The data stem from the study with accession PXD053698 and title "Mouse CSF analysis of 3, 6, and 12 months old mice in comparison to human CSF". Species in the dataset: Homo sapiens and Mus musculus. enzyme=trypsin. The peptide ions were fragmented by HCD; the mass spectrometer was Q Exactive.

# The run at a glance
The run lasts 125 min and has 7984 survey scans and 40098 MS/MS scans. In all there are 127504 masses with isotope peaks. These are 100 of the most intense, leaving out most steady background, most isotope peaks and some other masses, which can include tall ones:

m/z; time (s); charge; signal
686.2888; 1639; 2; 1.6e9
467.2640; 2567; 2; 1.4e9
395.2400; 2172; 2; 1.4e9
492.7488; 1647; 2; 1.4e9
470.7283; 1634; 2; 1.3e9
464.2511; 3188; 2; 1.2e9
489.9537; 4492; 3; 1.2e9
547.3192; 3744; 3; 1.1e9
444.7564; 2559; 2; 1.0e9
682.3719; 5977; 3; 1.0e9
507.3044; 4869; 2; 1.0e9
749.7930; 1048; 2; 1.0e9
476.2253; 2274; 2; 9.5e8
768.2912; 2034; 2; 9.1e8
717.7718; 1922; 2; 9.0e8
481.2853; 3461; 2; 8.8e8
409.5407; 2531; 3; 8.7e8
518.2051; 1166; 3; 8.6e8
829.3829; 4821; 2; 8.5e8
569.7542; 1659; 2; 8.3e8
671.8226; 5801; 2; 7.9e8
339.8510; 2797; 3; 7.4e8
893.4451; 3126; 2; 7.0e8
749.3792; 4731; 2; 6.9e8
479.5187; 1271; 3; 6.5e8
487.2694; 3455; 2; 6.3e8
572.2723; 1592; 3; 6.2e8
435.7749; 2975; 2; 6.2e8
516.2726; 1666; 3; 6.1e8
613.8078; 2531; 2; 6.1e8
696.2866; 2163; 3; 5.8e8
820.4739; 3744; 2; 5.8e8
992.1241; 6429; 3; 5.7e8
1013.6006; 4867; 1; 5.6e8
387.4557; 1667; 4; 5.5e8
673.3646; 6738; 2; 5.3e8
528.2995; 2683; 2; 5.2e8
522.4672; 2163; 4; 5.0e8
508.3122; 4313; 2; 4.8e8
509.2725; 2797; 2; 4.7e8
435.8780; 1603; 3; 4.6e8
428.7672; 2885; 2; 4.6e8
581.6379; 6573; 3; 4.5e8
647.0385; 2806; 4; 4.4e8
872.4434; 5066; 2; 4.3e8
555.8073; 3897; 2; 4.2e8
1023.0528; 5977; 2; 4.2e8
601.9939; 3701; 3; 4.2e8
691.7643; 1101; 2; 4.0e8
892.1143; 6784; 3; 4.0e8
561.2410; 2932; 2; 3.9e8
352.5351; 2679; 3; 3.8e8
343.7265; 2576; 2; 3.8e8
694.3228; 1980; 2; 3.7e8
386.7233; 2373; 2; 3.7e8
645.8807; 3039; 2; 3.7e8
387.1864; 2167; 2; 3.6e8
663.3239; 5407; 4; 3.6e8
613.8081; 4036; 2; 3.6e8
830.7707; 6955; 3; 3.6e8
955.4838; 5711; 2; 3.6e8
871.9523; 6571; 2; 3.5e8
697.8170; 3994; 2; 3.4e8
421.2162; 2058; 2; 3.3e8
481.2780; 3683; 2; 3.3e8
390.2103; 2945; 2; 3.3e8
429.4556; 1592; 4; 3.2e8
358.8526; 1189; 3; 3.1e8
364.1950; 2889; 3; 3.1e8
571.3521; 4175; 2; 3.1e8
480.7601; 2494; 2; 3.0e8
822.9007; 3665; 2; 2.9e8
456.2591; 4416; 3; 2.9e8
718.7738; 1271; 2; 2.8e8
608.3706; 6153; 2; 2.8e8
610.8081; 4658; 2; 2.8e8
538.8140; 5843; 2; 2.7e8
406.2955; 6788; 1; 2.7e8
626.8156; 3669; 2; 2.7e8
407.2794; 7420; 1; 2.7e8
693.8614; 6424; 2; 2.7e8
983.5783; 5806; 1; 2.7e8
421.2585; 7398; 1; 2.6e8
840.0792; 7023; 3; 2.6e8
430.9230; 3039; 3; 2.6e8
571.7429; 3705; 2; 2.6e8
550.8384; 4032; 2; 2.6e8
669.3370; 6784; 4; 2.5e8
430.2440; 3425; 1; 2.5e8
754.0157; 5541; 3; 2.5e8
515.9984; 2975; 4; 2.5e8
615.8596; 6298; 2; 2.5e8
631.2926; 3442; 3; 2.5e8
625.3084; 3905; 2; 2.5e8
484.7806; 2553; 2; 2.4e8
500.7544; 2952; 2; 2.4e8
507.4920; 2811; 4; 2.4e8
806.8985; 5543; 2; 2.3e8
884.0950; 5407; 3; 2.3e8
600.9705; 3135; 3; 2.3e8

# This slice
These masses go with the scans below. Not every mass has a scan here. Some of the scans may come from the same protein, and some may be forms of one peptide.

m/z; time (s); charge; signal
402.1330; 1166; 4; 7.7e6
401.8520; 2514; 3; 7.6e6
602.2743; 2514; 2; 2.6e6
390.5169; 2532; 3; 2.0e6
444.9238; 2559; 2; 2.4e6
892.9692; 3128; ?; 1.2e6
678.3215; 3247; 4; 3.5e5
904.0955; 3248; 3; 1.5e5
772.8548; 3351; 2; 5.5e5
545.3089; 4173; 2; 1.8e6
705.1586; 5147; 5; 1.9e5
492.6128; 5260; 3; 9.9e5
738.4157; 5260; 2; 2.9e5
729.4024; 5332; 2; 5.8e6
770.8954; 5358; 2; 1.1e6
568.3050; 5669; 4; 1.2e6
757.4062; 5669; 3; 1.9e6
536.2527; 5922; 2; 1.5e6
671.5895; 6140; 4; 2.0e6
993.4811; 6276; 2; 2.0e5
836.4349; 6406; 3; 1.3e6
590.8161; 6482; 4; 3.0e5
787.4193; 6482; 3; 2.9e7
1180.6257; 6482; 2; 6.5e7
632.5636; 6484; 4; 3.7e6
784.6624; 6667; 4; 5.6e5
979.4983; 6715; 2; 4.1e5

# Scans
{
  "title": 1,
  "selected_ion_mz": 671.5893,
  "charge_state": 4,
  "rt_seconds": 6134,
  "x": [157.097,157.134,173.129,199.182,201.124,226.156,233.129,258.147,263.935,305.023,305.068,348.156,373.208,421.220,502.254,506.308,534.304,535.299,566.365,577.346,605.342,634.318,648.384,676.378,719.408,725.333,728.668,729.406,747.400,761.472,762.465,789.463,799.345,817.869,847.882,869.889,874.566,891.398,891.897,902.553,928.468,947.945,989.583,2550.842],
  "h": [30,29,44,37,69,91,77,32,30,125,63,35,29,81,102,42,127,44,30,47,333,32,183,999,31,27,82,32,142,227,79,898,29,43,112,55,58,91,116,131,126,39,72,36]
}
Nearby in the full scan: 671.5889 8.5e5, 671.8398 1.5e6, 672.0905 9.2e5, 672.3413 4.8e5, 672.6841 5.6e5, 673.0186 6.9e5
Best candidate: RYTIAALLSPYSYSTTAVVTNPKE with a calcium ion in place of two protons (+37.947 Da) (unlocalised)
Chance of being right: 40%
Protein: Transthyretin (TTR, P02766), if the peptide is right
Peak labels: 173.129 = internal-LS-28, 201.124 = internal-LS, 226.156 = internal-PK, 348.156 = internal-SPY, 373.208 = internal-TTAV, 421.220 = b3, 506.308 = a4, 534.304 = b4, 535.299 = b10-17^2, 577.346 = a5, 605.342 = b5, 648.384 = a6, 676.378 = b6, 761.472 = a7, 789.463 = b7, 847.882 = y15^2, 891.398 = y16^2, 891.897 = y16^2 iso1, 902.553 = b8, 947.945 = y17^2, 989.583 = b9

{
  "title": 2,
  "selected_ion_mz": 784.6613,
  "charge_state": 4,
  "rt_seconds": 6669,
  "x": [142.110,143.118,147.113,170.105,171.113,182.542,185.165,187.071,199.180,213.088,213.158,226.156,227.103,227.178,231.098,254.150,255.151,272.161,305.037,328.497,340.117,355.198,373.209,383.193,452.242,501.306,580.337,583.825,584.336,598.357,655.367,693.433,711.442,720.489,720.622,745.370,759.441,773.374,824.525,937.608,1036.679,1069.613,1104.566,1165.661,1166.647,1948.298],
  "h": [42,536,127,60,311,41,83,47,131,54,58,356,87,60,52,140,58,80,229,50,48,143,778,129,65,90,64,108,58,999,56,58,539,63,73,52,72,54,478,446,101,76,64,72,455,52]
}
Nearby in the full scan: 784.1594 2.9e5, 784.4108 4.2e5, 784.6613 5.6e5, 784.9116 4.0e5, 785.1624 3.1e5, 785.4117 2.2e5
Best candidate: not identified

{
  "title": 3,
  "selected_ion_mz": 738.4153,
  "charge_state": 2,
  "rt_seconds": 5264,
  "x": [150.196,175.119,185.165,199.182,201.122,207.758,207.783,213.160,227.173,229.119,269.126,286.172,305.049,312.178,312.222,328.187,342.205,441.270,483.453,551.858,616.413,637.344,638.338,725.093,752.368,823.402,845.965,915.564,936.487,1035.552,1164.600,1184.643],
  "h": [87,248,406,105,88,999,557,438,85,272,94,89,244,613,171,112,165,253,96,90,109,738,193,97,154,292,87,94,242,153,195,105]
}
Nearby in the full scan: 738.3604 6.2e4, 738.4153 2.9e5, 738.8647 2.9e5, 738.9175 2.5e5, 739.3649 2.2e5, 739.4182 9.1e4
Best candidate: VLVEVLADPLDHR
Chance of being right: 99%
Protein: Triggering receptor expressed on myeloid cells 2 (TREM2, Q9NZC2)
Peak labels: 175.119 = y1, 185.165 = a2, 201.122 = internal-VE-28, 213.160 = b2, 229.119 = internal-VE, 312.178 = y2, 328.187 = internal-VEV, 342.205 = internal-LVE, 441.270 = b4, 637.344 = y5, 752.368 = y6, 823.402 = y7, 936.487 = y8, 1035.552 = y9, 1164.600 = y10

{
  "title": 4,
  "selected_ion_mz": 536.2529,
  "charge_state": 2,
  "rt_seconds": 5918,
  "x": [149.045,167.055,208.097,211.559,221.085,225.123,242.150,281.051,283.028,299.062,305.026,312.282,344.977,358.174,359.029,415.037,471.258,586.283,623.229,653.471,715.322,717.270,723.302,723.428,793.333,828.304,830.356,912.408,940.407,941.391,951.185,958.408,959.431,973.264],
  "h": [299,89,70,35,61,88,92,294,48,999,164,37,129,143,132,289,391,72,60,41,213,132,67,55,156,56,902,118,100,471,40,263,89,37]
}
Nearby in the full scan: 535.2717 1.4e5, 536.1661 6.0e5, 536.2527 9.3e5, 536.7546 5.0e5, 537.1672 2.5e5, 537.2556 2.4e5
Best candidate: LQDEDLGFL plus a sodium ion in place of a proton (+21.982 Da), site not determined
Chance of being right: 90%
Protein: Complement factor B (CFB, P00751)
Peak labels: 225.123 = b2-17, 242.150 = b2, 586.283 = y5, 623.229 = b5, 715.322 = y6, 793.333 = b7, 830.356 = y7, 912.408 = a8, 940.407 = b8, 941.391 = y8-17, 958.408 = y8

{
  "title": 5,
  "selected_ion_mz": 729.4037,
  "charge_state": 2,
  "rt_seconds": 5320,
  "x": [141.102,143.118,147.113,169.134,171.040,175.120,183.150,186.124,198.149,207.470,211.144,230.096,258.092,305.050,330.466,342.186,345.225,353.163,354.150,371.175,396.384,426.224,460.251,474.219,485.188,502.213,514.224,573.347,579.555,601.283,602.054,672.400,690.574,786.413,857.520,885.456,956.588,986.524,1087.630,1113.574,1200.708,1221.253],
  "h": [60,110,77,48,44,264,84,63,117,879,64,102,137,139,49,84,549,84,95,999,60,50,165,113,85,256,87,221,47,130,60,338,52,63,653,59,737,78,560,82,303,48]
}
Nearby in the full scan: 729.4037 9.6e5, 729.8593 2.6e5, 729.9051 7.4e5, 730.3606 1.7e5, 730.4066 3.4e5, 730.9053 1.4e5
Best candidate: C[Carbamidomethyl]PLMVK[Carbamidomethyl]VLDAVR
Chance of being right: 90%
Protein: Transthyretin (TTR, P02766)
Peak labels: 175.120 = y1, 183.150 = internal-PL-28, 211.144 = internal-PL, 230.096 = a2, 258.092 = b2, 342.186 = internal-PLM, 345.225 = y3, 353.163 = b3-18, 371.175 = b3, 460.251 = y4, 474.219 = a4, 502.213 = b4, 601.283 = b5, 672.400 = y6, 786.413 = b6, 857.520 = y7, 885.456 = b7, 956.588 = y8, 1087.630 = y9, 1113.574 = b9, 1200.708 = y10

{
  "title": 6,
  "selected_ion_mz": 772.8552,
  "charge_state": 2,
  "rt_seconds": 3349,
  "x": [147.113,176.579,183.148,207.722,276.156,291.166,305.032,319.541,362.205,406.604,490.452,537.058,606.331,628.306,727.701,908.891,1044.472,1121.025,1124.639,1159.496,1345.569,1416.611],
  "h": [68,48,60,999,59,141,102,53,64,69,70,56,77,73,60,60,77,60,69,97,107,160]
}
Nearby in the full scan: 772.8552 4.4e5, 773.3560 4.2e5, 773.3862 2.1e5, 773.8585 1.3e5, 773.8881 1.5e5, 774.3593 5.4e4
Best candidate: KAADDTWEPFASGK + a sodium ion in place of a proton (+21.982 Da) (site open)
Chance of being right: 90%
Protein: Transthyretin (TTR, P02766)
Peak labels: 147.113 = y1, 291.166 = y3, 362.205 = y4, 606.331 = y6, 1044.472 = y9, 1159.496 = y10, 1345.569 = y12, 1416.611 = y13

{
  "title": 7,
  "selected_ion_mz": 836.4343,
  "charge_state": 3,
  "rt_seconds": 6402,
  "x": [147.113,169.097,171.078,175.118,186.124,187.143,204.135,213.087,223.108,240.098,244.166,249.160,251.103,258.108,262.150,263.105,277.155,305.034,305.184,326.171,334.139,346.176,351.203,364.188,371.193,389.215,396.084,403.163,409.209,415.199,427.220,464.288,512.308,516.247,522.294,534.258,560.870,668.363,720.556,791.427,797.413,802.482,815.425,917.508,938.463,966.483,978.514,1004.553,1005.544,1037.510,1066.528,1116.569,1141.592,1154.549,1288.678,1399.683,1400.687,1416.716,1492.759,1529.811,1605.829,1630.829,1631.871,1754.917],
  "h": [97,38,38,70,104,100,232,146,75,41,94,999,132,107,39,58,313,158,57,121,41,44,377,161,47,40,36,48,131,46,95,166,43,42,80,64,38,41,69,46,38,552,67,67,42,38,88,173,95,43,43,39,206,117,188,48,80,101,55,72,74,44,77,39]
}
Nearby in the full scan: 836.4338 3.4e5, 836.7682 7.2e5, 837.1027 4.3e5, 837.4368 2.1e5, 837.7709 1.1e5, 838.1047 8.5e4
Best candidate: LYSSTPDLTIQFHSDPAGLIFGK
Chance of being right: 99%
Protein: Seizure 6-like protein (SEZ6L, Q9BYH1)
Peak labels: 147.113 = y1, 169.097 = internal-PA, 186.124 = y2-18, 204.135 = y2, 213.087 = internal-PD, 223.108 = internal-YS-28, 249.160 = a2, 251.103 = internal-YS, 277.155 = b2, 326.171 = internal-PDL, 346.176 = b3-18, 351.203 = y3, 364.188 = b3, 427.220 = internal-TPDL, 464.288 = y4, 534.258 = b5-18, 668.363 = internal-PDLTIQ, 802.482 = y8, 917.508 = y9, 978.514 = y18^2, 1004.553 = y10, 1141.592 = y11, 1288.678 = y12, 1399.683 = y13-17, 1400.687 = y13-17 iso1, 1416.716 = y13, 1529.811 = y14

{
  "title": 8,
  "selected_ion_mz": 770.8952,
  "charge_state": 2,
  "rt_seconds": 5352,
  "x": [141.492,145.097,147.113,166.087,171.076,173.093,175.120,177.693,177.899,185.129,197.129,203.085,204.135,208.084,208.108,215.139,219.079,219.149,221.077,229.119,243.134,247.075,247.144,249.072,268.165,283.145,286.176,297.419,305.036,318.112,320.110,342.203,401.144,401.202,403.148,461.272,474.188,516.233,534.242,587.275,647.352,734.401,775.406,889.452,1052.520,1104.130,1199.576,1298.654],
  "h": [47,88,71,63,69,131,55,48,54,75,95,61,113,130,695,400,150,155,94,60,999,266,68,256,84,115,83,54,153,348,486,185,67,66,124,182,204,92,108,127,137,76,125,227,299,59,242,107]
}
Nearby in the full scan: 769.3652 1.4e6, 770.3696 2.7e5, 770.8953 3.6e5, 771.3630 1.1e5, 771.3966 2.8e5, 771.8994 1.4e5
Best candidate: LEVFYNGAWGTVGK
Chance of being right: 99%
Protein: Scavenger receptor cysteine-rich type 1 protein M130 (CD163, Q86VB7)
Peak labels: 147.113 = y1, 204.135 = y2, 215.139 = a2, 243.134 = b2, 286.176 = y3-17, 342.203 = b3, 461.272 = y5, 647.352 = y6, 775.406 = y8, 889.452 = y9, 1052.520 = y10, 1199.576 = y11, 1298.654 = y12

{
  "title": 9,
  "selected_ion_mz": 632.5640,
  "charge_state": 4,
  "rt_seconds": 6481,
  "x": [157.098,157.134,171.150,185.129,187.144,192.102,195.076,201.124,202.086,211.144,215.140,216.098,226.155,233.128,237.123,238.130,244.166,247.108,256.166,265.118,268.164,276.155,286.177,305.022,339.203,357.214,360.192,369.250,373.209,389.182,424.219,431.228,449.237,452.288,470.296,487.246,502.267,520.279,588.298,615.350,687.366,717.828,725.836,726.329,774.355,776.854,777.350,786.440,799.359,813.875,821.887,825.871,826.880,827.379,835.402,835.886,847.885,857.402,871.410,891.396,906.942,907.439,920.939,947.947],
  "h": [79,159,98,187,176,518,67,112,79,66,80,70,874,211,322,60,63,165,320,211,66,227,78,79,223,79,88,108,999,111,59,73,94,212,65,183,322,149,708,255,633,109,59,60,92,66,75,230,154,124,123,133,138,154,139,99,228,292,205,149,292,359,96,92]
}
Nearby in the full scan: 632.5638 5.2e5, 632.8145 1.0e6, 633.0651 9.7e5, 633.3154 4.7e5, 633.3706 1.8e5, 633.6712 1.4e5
Best candidate: no confident match

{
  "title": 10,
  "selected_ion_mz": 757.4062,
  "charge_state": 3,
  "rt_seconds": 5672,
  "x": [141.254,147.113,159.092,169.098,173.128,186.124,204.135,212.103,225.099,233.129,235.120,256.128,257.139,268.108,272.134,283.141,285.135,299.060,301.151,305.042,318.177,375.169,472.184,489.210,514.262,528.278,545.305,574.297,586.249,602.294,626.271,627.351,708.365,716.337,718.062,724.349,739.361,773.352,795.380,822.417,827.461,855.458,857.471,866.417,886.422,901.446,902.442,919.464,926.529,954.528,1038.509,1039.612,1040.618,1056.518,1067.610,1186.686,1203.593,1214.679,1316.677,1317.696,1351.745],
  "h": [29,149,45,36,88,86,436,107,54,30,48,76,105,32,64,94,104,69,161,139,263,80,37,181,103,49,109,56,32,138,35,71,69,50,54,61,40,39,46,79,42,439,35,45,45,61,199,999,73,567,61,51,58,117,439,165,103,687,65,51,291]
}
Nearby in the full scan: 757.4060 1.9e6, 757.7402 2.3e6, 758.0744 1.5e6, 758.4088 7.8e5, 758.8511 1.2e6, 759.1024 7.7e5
Best candidate: RDLEIEVVLFHPNYNINGK
Chance of being right: 99%
Protein: Complement factor B (CFB, P00751)
Peak labels: 147.113 = y1, 186.124 = y2-18, 204.135 = y2, 212.103 = internal-PN, 235.120 = internal-HP, 257.139 = internal-FH-28, 272.134 = b2, 285.135 = internal-FH, 301.151 = y3-17, 318.177 = y3, 375.169 = internal-PNY, 489.210 = internal-PNYN, 514.262 = b4, 528.278 = y5-17, 545.305 = y5, 602.294 = y10^2, 627.351 = b5, 708.365 = y6, 716.337 = internal-PNYNIN, 739.361 = b6-17, 822.417 = y7, 827.461 = a7, 855.458 = b7, 902.442 = y8-17, 919.464 = y8, 926.529 = a8, 954.528 = b8, 1039.612 = a9, 1040.618 = a9 iso1, 1056.518 = y9, 1067.610 = b9, 1186.686 = a10, 1203.593 = y10, 1214.679 = b10, 1316.677 = y11, 1351.745 = b11

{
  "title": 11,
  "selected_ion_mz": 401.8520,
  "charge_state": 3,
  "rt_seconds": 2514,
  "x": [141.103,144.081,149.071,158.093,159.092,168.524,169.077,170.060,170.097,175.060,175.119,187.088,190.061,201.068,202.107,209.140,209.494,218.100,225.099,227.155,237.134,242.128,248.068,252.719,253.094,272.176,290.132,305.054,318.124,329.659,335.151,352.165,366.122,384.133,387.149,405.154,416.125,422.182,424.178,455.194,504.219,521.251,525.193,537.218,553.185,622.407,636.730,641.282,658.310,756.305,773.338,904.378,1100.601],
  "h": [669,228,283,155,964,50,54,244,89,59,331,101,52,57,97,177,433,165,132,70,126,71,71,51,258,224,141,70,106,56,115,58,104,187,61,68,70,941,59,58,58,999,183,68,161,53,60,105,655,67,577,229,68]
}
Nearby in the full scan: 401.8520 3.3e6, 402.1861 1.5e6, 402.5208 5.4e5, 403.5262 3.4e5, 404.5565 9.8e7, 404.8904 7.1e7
Best candidate: IWMDHVSC[Carbamidomethyl]R
Chance of being right: 99%
Protein: Scavenger receptor cysteine-rich type 1 protein M130 (CD163, Q86VB7)
Peak labels: 158.093 = y1-17, 159.092 = immonium W, 175.119 = y1, 209.140 = internal-HV-28, 225.099 = internal-DH-28, 237.134 = internal-HV, 248.068 = internal-SC[Carbamidomethyl], 253.094 = internal-DH, 272.176 = a2, 318.124 = y2-17, 329.659 = y5^2, 335.151 = y2, 352.165 = internal-DHV, 384.133 = internal-MDH, 405.154 = y3-17, 422.182 = y3, 521.251 = y4, 537.218 = y8-17^2, 641.282 = y5-17, 658.310 = y5, 756.305 = y6-17, 773.338 = y6, 904.378 = y7

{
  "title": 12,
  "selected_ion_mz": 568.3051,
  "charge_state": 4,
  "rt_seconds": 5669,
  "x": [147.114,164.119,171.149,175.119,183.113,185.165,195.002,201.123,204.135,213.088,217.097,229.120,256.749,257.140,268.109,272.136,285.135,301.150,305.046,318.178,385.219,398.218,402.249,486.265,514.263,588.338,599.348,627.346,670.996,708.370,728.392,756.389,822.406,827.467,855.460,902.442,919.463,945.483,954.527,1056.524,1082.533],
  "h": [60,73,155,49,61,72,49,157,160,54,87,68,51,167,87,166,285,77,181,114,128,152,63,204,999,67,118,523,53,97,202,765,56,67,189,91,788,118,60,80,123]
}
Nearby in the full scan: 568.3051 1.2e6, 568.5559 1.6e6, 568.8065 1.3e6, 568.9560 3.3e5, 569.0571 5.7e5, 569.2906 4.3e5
Same neutral mass as scan 10, at another charge and at about the same time. Recurring here: scan 10's b8, y1, y2, y3, y6, y7, y8 and y9.
Best candidate: RDLEIEVVLFHPNYNINGK
Chance of being right: 99%
Protein: Complement factor B (CFB, P00751)
Peak labels: 147.114 = y1, 201.123 = internal-DL-28, 204.135 = y2, 229.120 = internal-DL, 257.140 = internal-FH-28, 272.136 = b2, 285.135 = internal-FH, 301.150 = y3-17, 318.178 = y3, 385.219 = b3, 398.218 = internal-LFH, 486.265 = a4, 514.263 = b4, 599.348 = a5, 627.346 = b5, 708.370 = y6, 728.392 = a6, 756.389 = b6, 822.406 = y7, 827.467 = a7, 855.460 = b7, 902.442 = y8-17, 919.463 = y8, 954.527 = b8, 1056.524 = y9

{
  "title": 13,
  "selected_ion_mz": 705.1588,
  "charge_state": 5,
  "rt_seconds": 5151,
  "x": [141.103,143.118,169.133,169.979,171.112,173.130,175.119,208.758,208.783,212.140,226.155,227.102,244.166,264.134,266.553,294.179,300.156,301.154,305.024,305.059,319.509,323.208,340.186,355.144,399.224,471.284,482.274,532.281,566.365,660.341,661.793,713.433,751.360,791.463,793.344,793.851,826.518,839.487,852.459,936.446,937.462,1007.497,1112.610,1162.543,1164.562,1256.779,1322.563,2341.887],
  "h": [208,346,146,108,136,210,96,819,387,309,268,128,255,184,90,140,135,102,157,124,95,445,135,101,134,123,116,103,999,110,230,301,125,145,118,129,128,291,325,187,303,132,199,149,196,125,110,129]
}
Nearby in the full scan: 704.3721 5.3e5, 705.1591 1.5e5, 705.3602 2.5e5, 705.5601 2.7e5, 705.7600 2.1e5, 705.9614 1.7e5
Best candidate: TVERKC[Carbamidomethyl]C[Carbamidomethyl]VEC[Carbamidomethyl]PPC[Carbamidomethyl]PAPPVAGPSVFLFPPKPK
Chance of being right: 60%
Protein: Immunoglobulin heavy constant gamma 2 (IGHG2, P01859), if the peptide is right
Peak labels: 173.130 = a2, 226.155 = y2-18, 244.166 = y2, 294.179 = internal-PPV, 323.208 = internal-PPK, 355.144 = internal-C[Carbamidomethyl]PP, 566.365 = y5, 713.433 = y6, 826.518 = y7, 839.487 = y16^2, 1162.543 = b9, 1322.563 = b10

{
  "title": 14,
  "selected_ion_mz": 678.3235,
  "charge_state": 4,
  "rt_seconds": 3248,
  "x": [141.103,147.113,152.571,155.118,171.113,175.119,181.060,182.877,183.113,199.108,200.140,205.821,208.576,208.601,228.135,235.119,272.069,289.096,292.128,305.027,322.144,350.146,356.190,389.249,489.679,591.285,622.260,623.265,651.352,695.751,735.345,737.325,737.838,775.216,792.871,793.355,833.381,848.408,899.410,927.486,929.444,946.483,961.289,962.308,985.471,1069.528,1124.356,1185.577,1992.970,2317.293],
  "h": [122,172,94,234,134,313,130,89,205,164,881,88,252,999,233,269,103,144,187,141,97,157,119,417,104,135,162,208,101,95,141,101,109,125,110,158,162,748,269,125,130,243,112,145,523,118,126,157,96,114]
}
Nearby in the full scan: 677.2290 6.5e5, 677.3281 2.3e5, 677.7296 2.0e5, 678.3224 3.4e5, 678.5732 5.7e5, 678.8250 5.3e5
Best candidate: NLQPHDAGLYQC[Carbamidomethyl]QSLHGSEADTLR
Chance of being right: 90%
Protein: Triggering receptor expressed on myeloid cells 2 (TREM2, Q9NZC2)
Peak labels: 175.119 = y1, 200.140 = a2, 228.135 = b2, 350.146 = internal-PHD, 356.190 = b3, 389.249 = y3, 591.285 = internal-PHDAGL, 792.871 = y14-17^2, 833.381 = b8, 848.408 = y8, 929.444 = b9-17, 946.483 = b9, 985.471 = y9, 1185.577 = y11

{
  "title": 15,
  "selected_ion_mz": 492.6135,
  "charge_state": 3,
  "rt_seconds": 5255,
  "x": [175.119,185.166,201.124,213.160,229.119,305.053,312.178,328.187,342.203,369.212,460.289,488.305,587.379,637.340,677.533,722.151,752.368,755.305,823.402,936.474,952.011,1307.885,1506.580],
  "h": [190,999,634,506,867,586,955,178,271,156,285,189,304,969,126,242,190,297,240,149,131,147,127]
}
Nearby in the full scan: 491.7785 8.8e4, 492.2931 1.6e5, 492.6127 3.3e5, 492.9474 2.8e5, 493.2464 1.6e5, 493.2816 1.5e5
Same neutral mass as scan 3, at another charge and at about the same time. The peaks in common include that scan's b2, y1, y2, y5, y6 and y7.
Best candidate: VLVEVLADPLDHR
Chance of being right: 99%
Protein: Triggering receptor expressed on myeloid cells 2 (TREM2, Q9NZC2)
Peak labels: 175.119 = y1, 185.166 = a2, 201.124 = internal-VE-28, 213.160 = b2, 229.119 = internal-VE, 312.178 = y2, 328.187 = internal-VEV, 342.203 = internal-LVE, 637.340 = y5, 752.368 = y6, 823.402 = y7

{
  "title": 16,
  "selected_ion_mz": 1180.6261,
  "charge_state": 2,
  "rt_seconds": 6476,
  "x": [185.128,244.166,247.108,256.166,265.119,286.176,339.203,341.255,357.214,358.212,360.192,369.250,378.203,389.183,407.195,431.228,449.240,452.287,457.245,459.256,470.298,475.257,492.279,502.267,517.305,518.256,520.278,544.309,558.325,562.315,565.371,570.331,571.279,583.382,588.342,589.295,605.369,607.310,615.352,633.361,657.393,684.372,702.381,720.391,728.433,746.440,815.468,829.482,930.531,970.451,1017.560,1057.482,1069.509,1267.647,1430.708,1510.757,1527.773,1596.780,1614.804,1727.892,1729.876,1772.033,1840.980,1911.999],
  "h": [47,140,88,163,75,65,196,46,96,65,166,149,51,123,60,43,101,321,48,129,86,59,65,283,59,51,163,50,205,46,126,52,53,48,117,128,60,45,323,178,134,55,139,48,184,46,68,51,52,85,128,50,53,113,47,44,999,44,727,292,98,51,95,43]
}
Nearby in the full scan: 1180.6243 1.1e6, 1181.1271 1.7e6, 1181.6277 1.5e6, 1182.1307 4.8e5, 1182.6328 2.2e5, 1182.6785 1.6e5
Best candidate: YTIAALLSPYSYSTTAVVTNPK
Chance of being right: 99%
Protein: Transthyretin (TTR, P02766)
Peak labels: 185.128 = internal-IA, 244.166 = y2, 247.108 = b2-18, 256.166 = internal-IAA, 265.119 = b2, 286.176 = internal-TIA, 357.214 = internal-TIAA, 358.212 = y3, 360.192 = b3-18, 369.250 = internal-IAAL, 378.203 = b3, 431.228 = b4-18, 449.240 = b4, 459.256 = y4, 492.279 = a5, 502.267 = b5-18, 520.278 = b5, 558.325 = y5, 605.369 = a6, 615.352 = b6-18, 633.361 = b6, 657.393 = y6, 728.433 = y7, 746.440 = b7, 815.468 = b8-18, 829.482 = y8, 930.531 = b9, 1017.560 = y10, 1267.647 = y12, 1510.757 = y14-17, 1527.773 = y14, 1596.780 = y15-18, 1614.804 = y15, 1727.892 = y16, 1840.980 = y17, 1911.999 = y18

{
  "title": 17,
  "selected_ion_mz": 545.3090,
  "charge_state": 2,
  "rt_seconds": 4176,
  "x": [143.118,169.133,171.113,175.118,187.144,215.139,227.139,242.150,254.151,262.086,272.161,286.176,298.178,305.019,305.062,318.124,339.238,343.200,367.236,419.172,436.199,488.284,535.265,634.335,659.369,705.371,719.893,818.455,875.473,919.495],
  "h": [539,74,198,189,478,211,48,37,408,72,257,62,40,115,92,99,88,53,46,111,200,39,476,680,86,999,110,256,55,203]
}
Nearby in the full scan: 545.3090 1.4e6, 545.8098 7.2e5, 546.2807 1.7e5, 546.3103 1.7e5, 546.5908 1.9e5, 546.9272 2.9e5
Best candidate: GITLAVVTC[Carbamidomethyl]R
Chance of being right: 99%
Protein: WAP, Kazal, immunoglobulin, Kunitz and NTR domain-containing protein 2 (WFIKKN2, Q8TEU8)
Peak labels: 143.118 = a2, 171.113 = b2, 175.118 = y1, 187.144 = internal-IT-28, 215.139 = internal-IT, 254.151 = b3-18, 262.086 = internal-TC[Carbamidomethyl], 272.161 = b3, 286.176 = internal-TLA, 318.124 = y2-17, 367.236 = b4-18, 419.172 = y3-17, 436.199 = y3, 535.265 = y4, 634.335 = y5, 705.371 = y6, 818.455 = y7, 919.495 = y8

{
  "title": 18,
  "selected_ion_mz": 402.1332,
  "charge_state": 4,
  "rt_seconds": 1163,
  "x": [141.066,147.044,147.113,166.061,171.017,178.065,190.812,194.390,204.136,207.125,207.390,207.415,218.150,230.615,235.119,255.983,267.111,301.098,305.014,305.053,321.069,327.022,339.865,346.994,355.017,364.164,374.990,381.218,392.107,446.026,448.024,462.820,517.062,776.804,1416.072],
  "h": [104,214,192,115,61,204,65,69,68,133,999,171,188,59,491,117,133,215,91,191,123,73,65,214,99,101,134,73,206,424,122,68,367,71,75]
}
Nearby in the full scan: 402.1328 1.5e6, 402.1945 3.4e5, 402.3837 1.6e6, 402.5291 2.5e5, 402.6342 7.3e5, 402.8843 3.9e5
Best candidate: no peptide assigned

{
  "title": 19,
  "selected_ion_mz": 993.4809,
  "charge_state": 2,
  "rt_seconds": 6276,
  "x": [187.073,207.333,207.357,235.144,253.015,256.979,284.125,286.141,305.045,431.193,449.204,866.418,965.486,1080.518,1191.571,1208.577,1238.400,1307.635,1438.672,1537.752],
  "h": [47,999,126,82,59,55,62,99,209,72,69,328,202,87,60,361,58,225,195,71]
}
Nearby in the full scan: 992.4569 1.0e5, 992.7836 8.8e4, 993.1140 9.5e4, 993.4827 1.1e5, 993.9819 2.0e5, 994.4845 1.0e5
Best candidate: EGVYVMVGADVPFSSC[Carbamidomethyl]LR
Chance of being right: 99%
Protein: Epsilon-sarcoglycan (SGCE, O43556)
Peak labels: 187.073 = b2, 286.141 = b3, 431.193 = b4-18, 449.204 = b4, 866.418 = y7, 965.486 = y8, 1080.518 = y9, 1208.577 = y11, 1307.635 = y12, 1438.672 = y13, 1537.752 = y14

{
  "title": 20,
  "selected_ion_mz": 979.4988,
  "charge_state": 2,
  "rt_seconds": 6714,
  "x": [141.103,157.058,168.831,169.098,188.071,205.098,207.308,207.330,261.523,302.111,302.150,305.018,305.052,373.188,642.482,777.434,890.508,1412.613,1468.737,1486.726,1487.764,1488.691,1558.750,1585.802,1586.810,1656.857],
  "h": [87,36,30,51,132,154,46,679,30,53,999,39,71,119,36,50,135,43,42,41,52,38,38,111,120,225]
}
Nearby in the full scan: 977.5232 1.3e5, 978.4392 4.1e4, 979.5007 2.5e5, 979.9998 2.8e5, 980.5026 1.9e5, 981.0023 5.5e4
Best candidate: LQDGLLHITTC[Carbamidomethyl]SFVAPW
Chance of being right: 90%
Protein: Metalloproteinase inhibitor 1 (TIMP1, P01033)
Peak labels: 141.103 = internal-AP-28, 169.098 = internal-AP, 205.098 = y1, 302.150 = y2, 373.188 = y3, 777.434 = b7, 890.508 = b8, 1468.737 = b13-18, 1486.726 = b13, 1585.802 = b14, 1586.810 = b14 iso1, 1656.857 = b15

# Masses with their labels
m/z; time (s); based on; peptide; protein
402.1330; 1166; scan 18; no label; -
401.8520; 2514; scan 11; IWMDHVSC[Carbamidomethyl]R; CD163
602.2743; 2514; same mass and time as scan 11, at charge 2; IWMDHVSC[Carbamidomethyl]R; CD163
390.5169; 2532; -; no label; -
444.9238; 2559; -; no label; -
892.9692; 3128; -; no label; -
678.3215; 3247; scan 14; NLQPHDAGLYQC[Carbamidomethyl]QSLHGSEADTLR; TREM2
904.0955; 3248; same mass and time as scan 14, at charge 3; NLQPHDAGLYQC[Carbamidomethyl]QSLHGSEADTLR; TREM2
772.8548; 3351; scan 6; KAADDTWEPFASGK plus a sodium ion in place of a proton (+21.982 Da), site not determined; TTR
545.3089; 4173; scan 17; GITLAVVTC[Carbamidomethyl]R; WFIKKN2
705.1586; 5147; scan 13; TVERKC[Carbamidomethyl]C[Carbamidomethyl]VEC[Carbamidomethyl]PPC[Carbamidomethyl]PAPPVAGPSVFLFPPKPK (uncertain); IGHG2, if the peptide is right
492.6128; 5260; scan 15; VLVEVLADPLDHR; TREM2
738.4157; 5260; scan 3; VLVEVLADPLDHR; TREM2
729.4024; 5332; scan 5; C[Carbamidomethyl]PLMVK[Carbamidomethyl]VLDAVR; TTR
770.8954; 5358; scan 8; LEVFYNGAWGTVGK; CD163
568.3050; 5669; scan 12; RDLEIEVVLFHPNYNINGK; CFB
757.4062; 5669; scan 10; RDLEIEVVLFHPNYNINGK; CFB
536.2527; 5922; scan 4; LQDEDLGFL + a sodium ion in place of a proton (+21.982 Da) (site open); CFB
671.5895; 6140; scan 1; RYTIAALLSPYSYSTTAVVTNPKE and a calcium ion in place of two protons (+37.947 Da), position not fixed by the fragments (only a guess); TTR, if the peptide is right
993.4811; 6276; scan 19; EGVYVMVGADVPFSSC[Carbamidomethyl]LR; SGCE
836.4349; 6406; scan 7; LYSSTPDLTIQFHSDPAGLIFGK; SEZ6L
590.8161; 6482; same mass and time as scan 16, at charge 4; YTIAALLSPYSYSTTAVVTNPK; TTR
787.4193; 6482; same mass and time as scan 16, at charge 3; YTIAALLSPYSYSTTAVVTNPK; TTR
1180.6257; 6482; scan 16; YTIAALLSPYSYSTTAVVTNPK; TTR
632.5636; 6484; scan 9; no label; -
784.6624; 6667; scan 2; no label; -
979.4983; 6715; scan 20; LQDGLLHITTC[Carbamidomethyl]SFVAPW; TIMP1

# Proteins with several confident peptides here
- Scans 3, 14 and 15: 2 peptides of Triggering receptor expressed on myeloid cells 2 (TREM2, Q9NZC2). These scans cover residues 99-122 and 124-136 of its 230 residues.
- Scans 4, 10 and 12: 2 peptides of Complement factor B (CFB, P00751). These scans cover residues 546-564 and 756-764 of its 764 residues.
- Scans 5, 6 and 16: 3 peptides of Transthyretin (TTR, P02766). These scans cover residues 30-41, 55-68 and 125-146 of its 147 residues. Scan 1 may belong here too.
- Scans 8 and 11: 2 peptides of Scavenger receptor cysteine-rich type 1 protein M130 (CD163, Q86VB7). These scans cover residues 113-121 and 839-852 of its 1156 residues.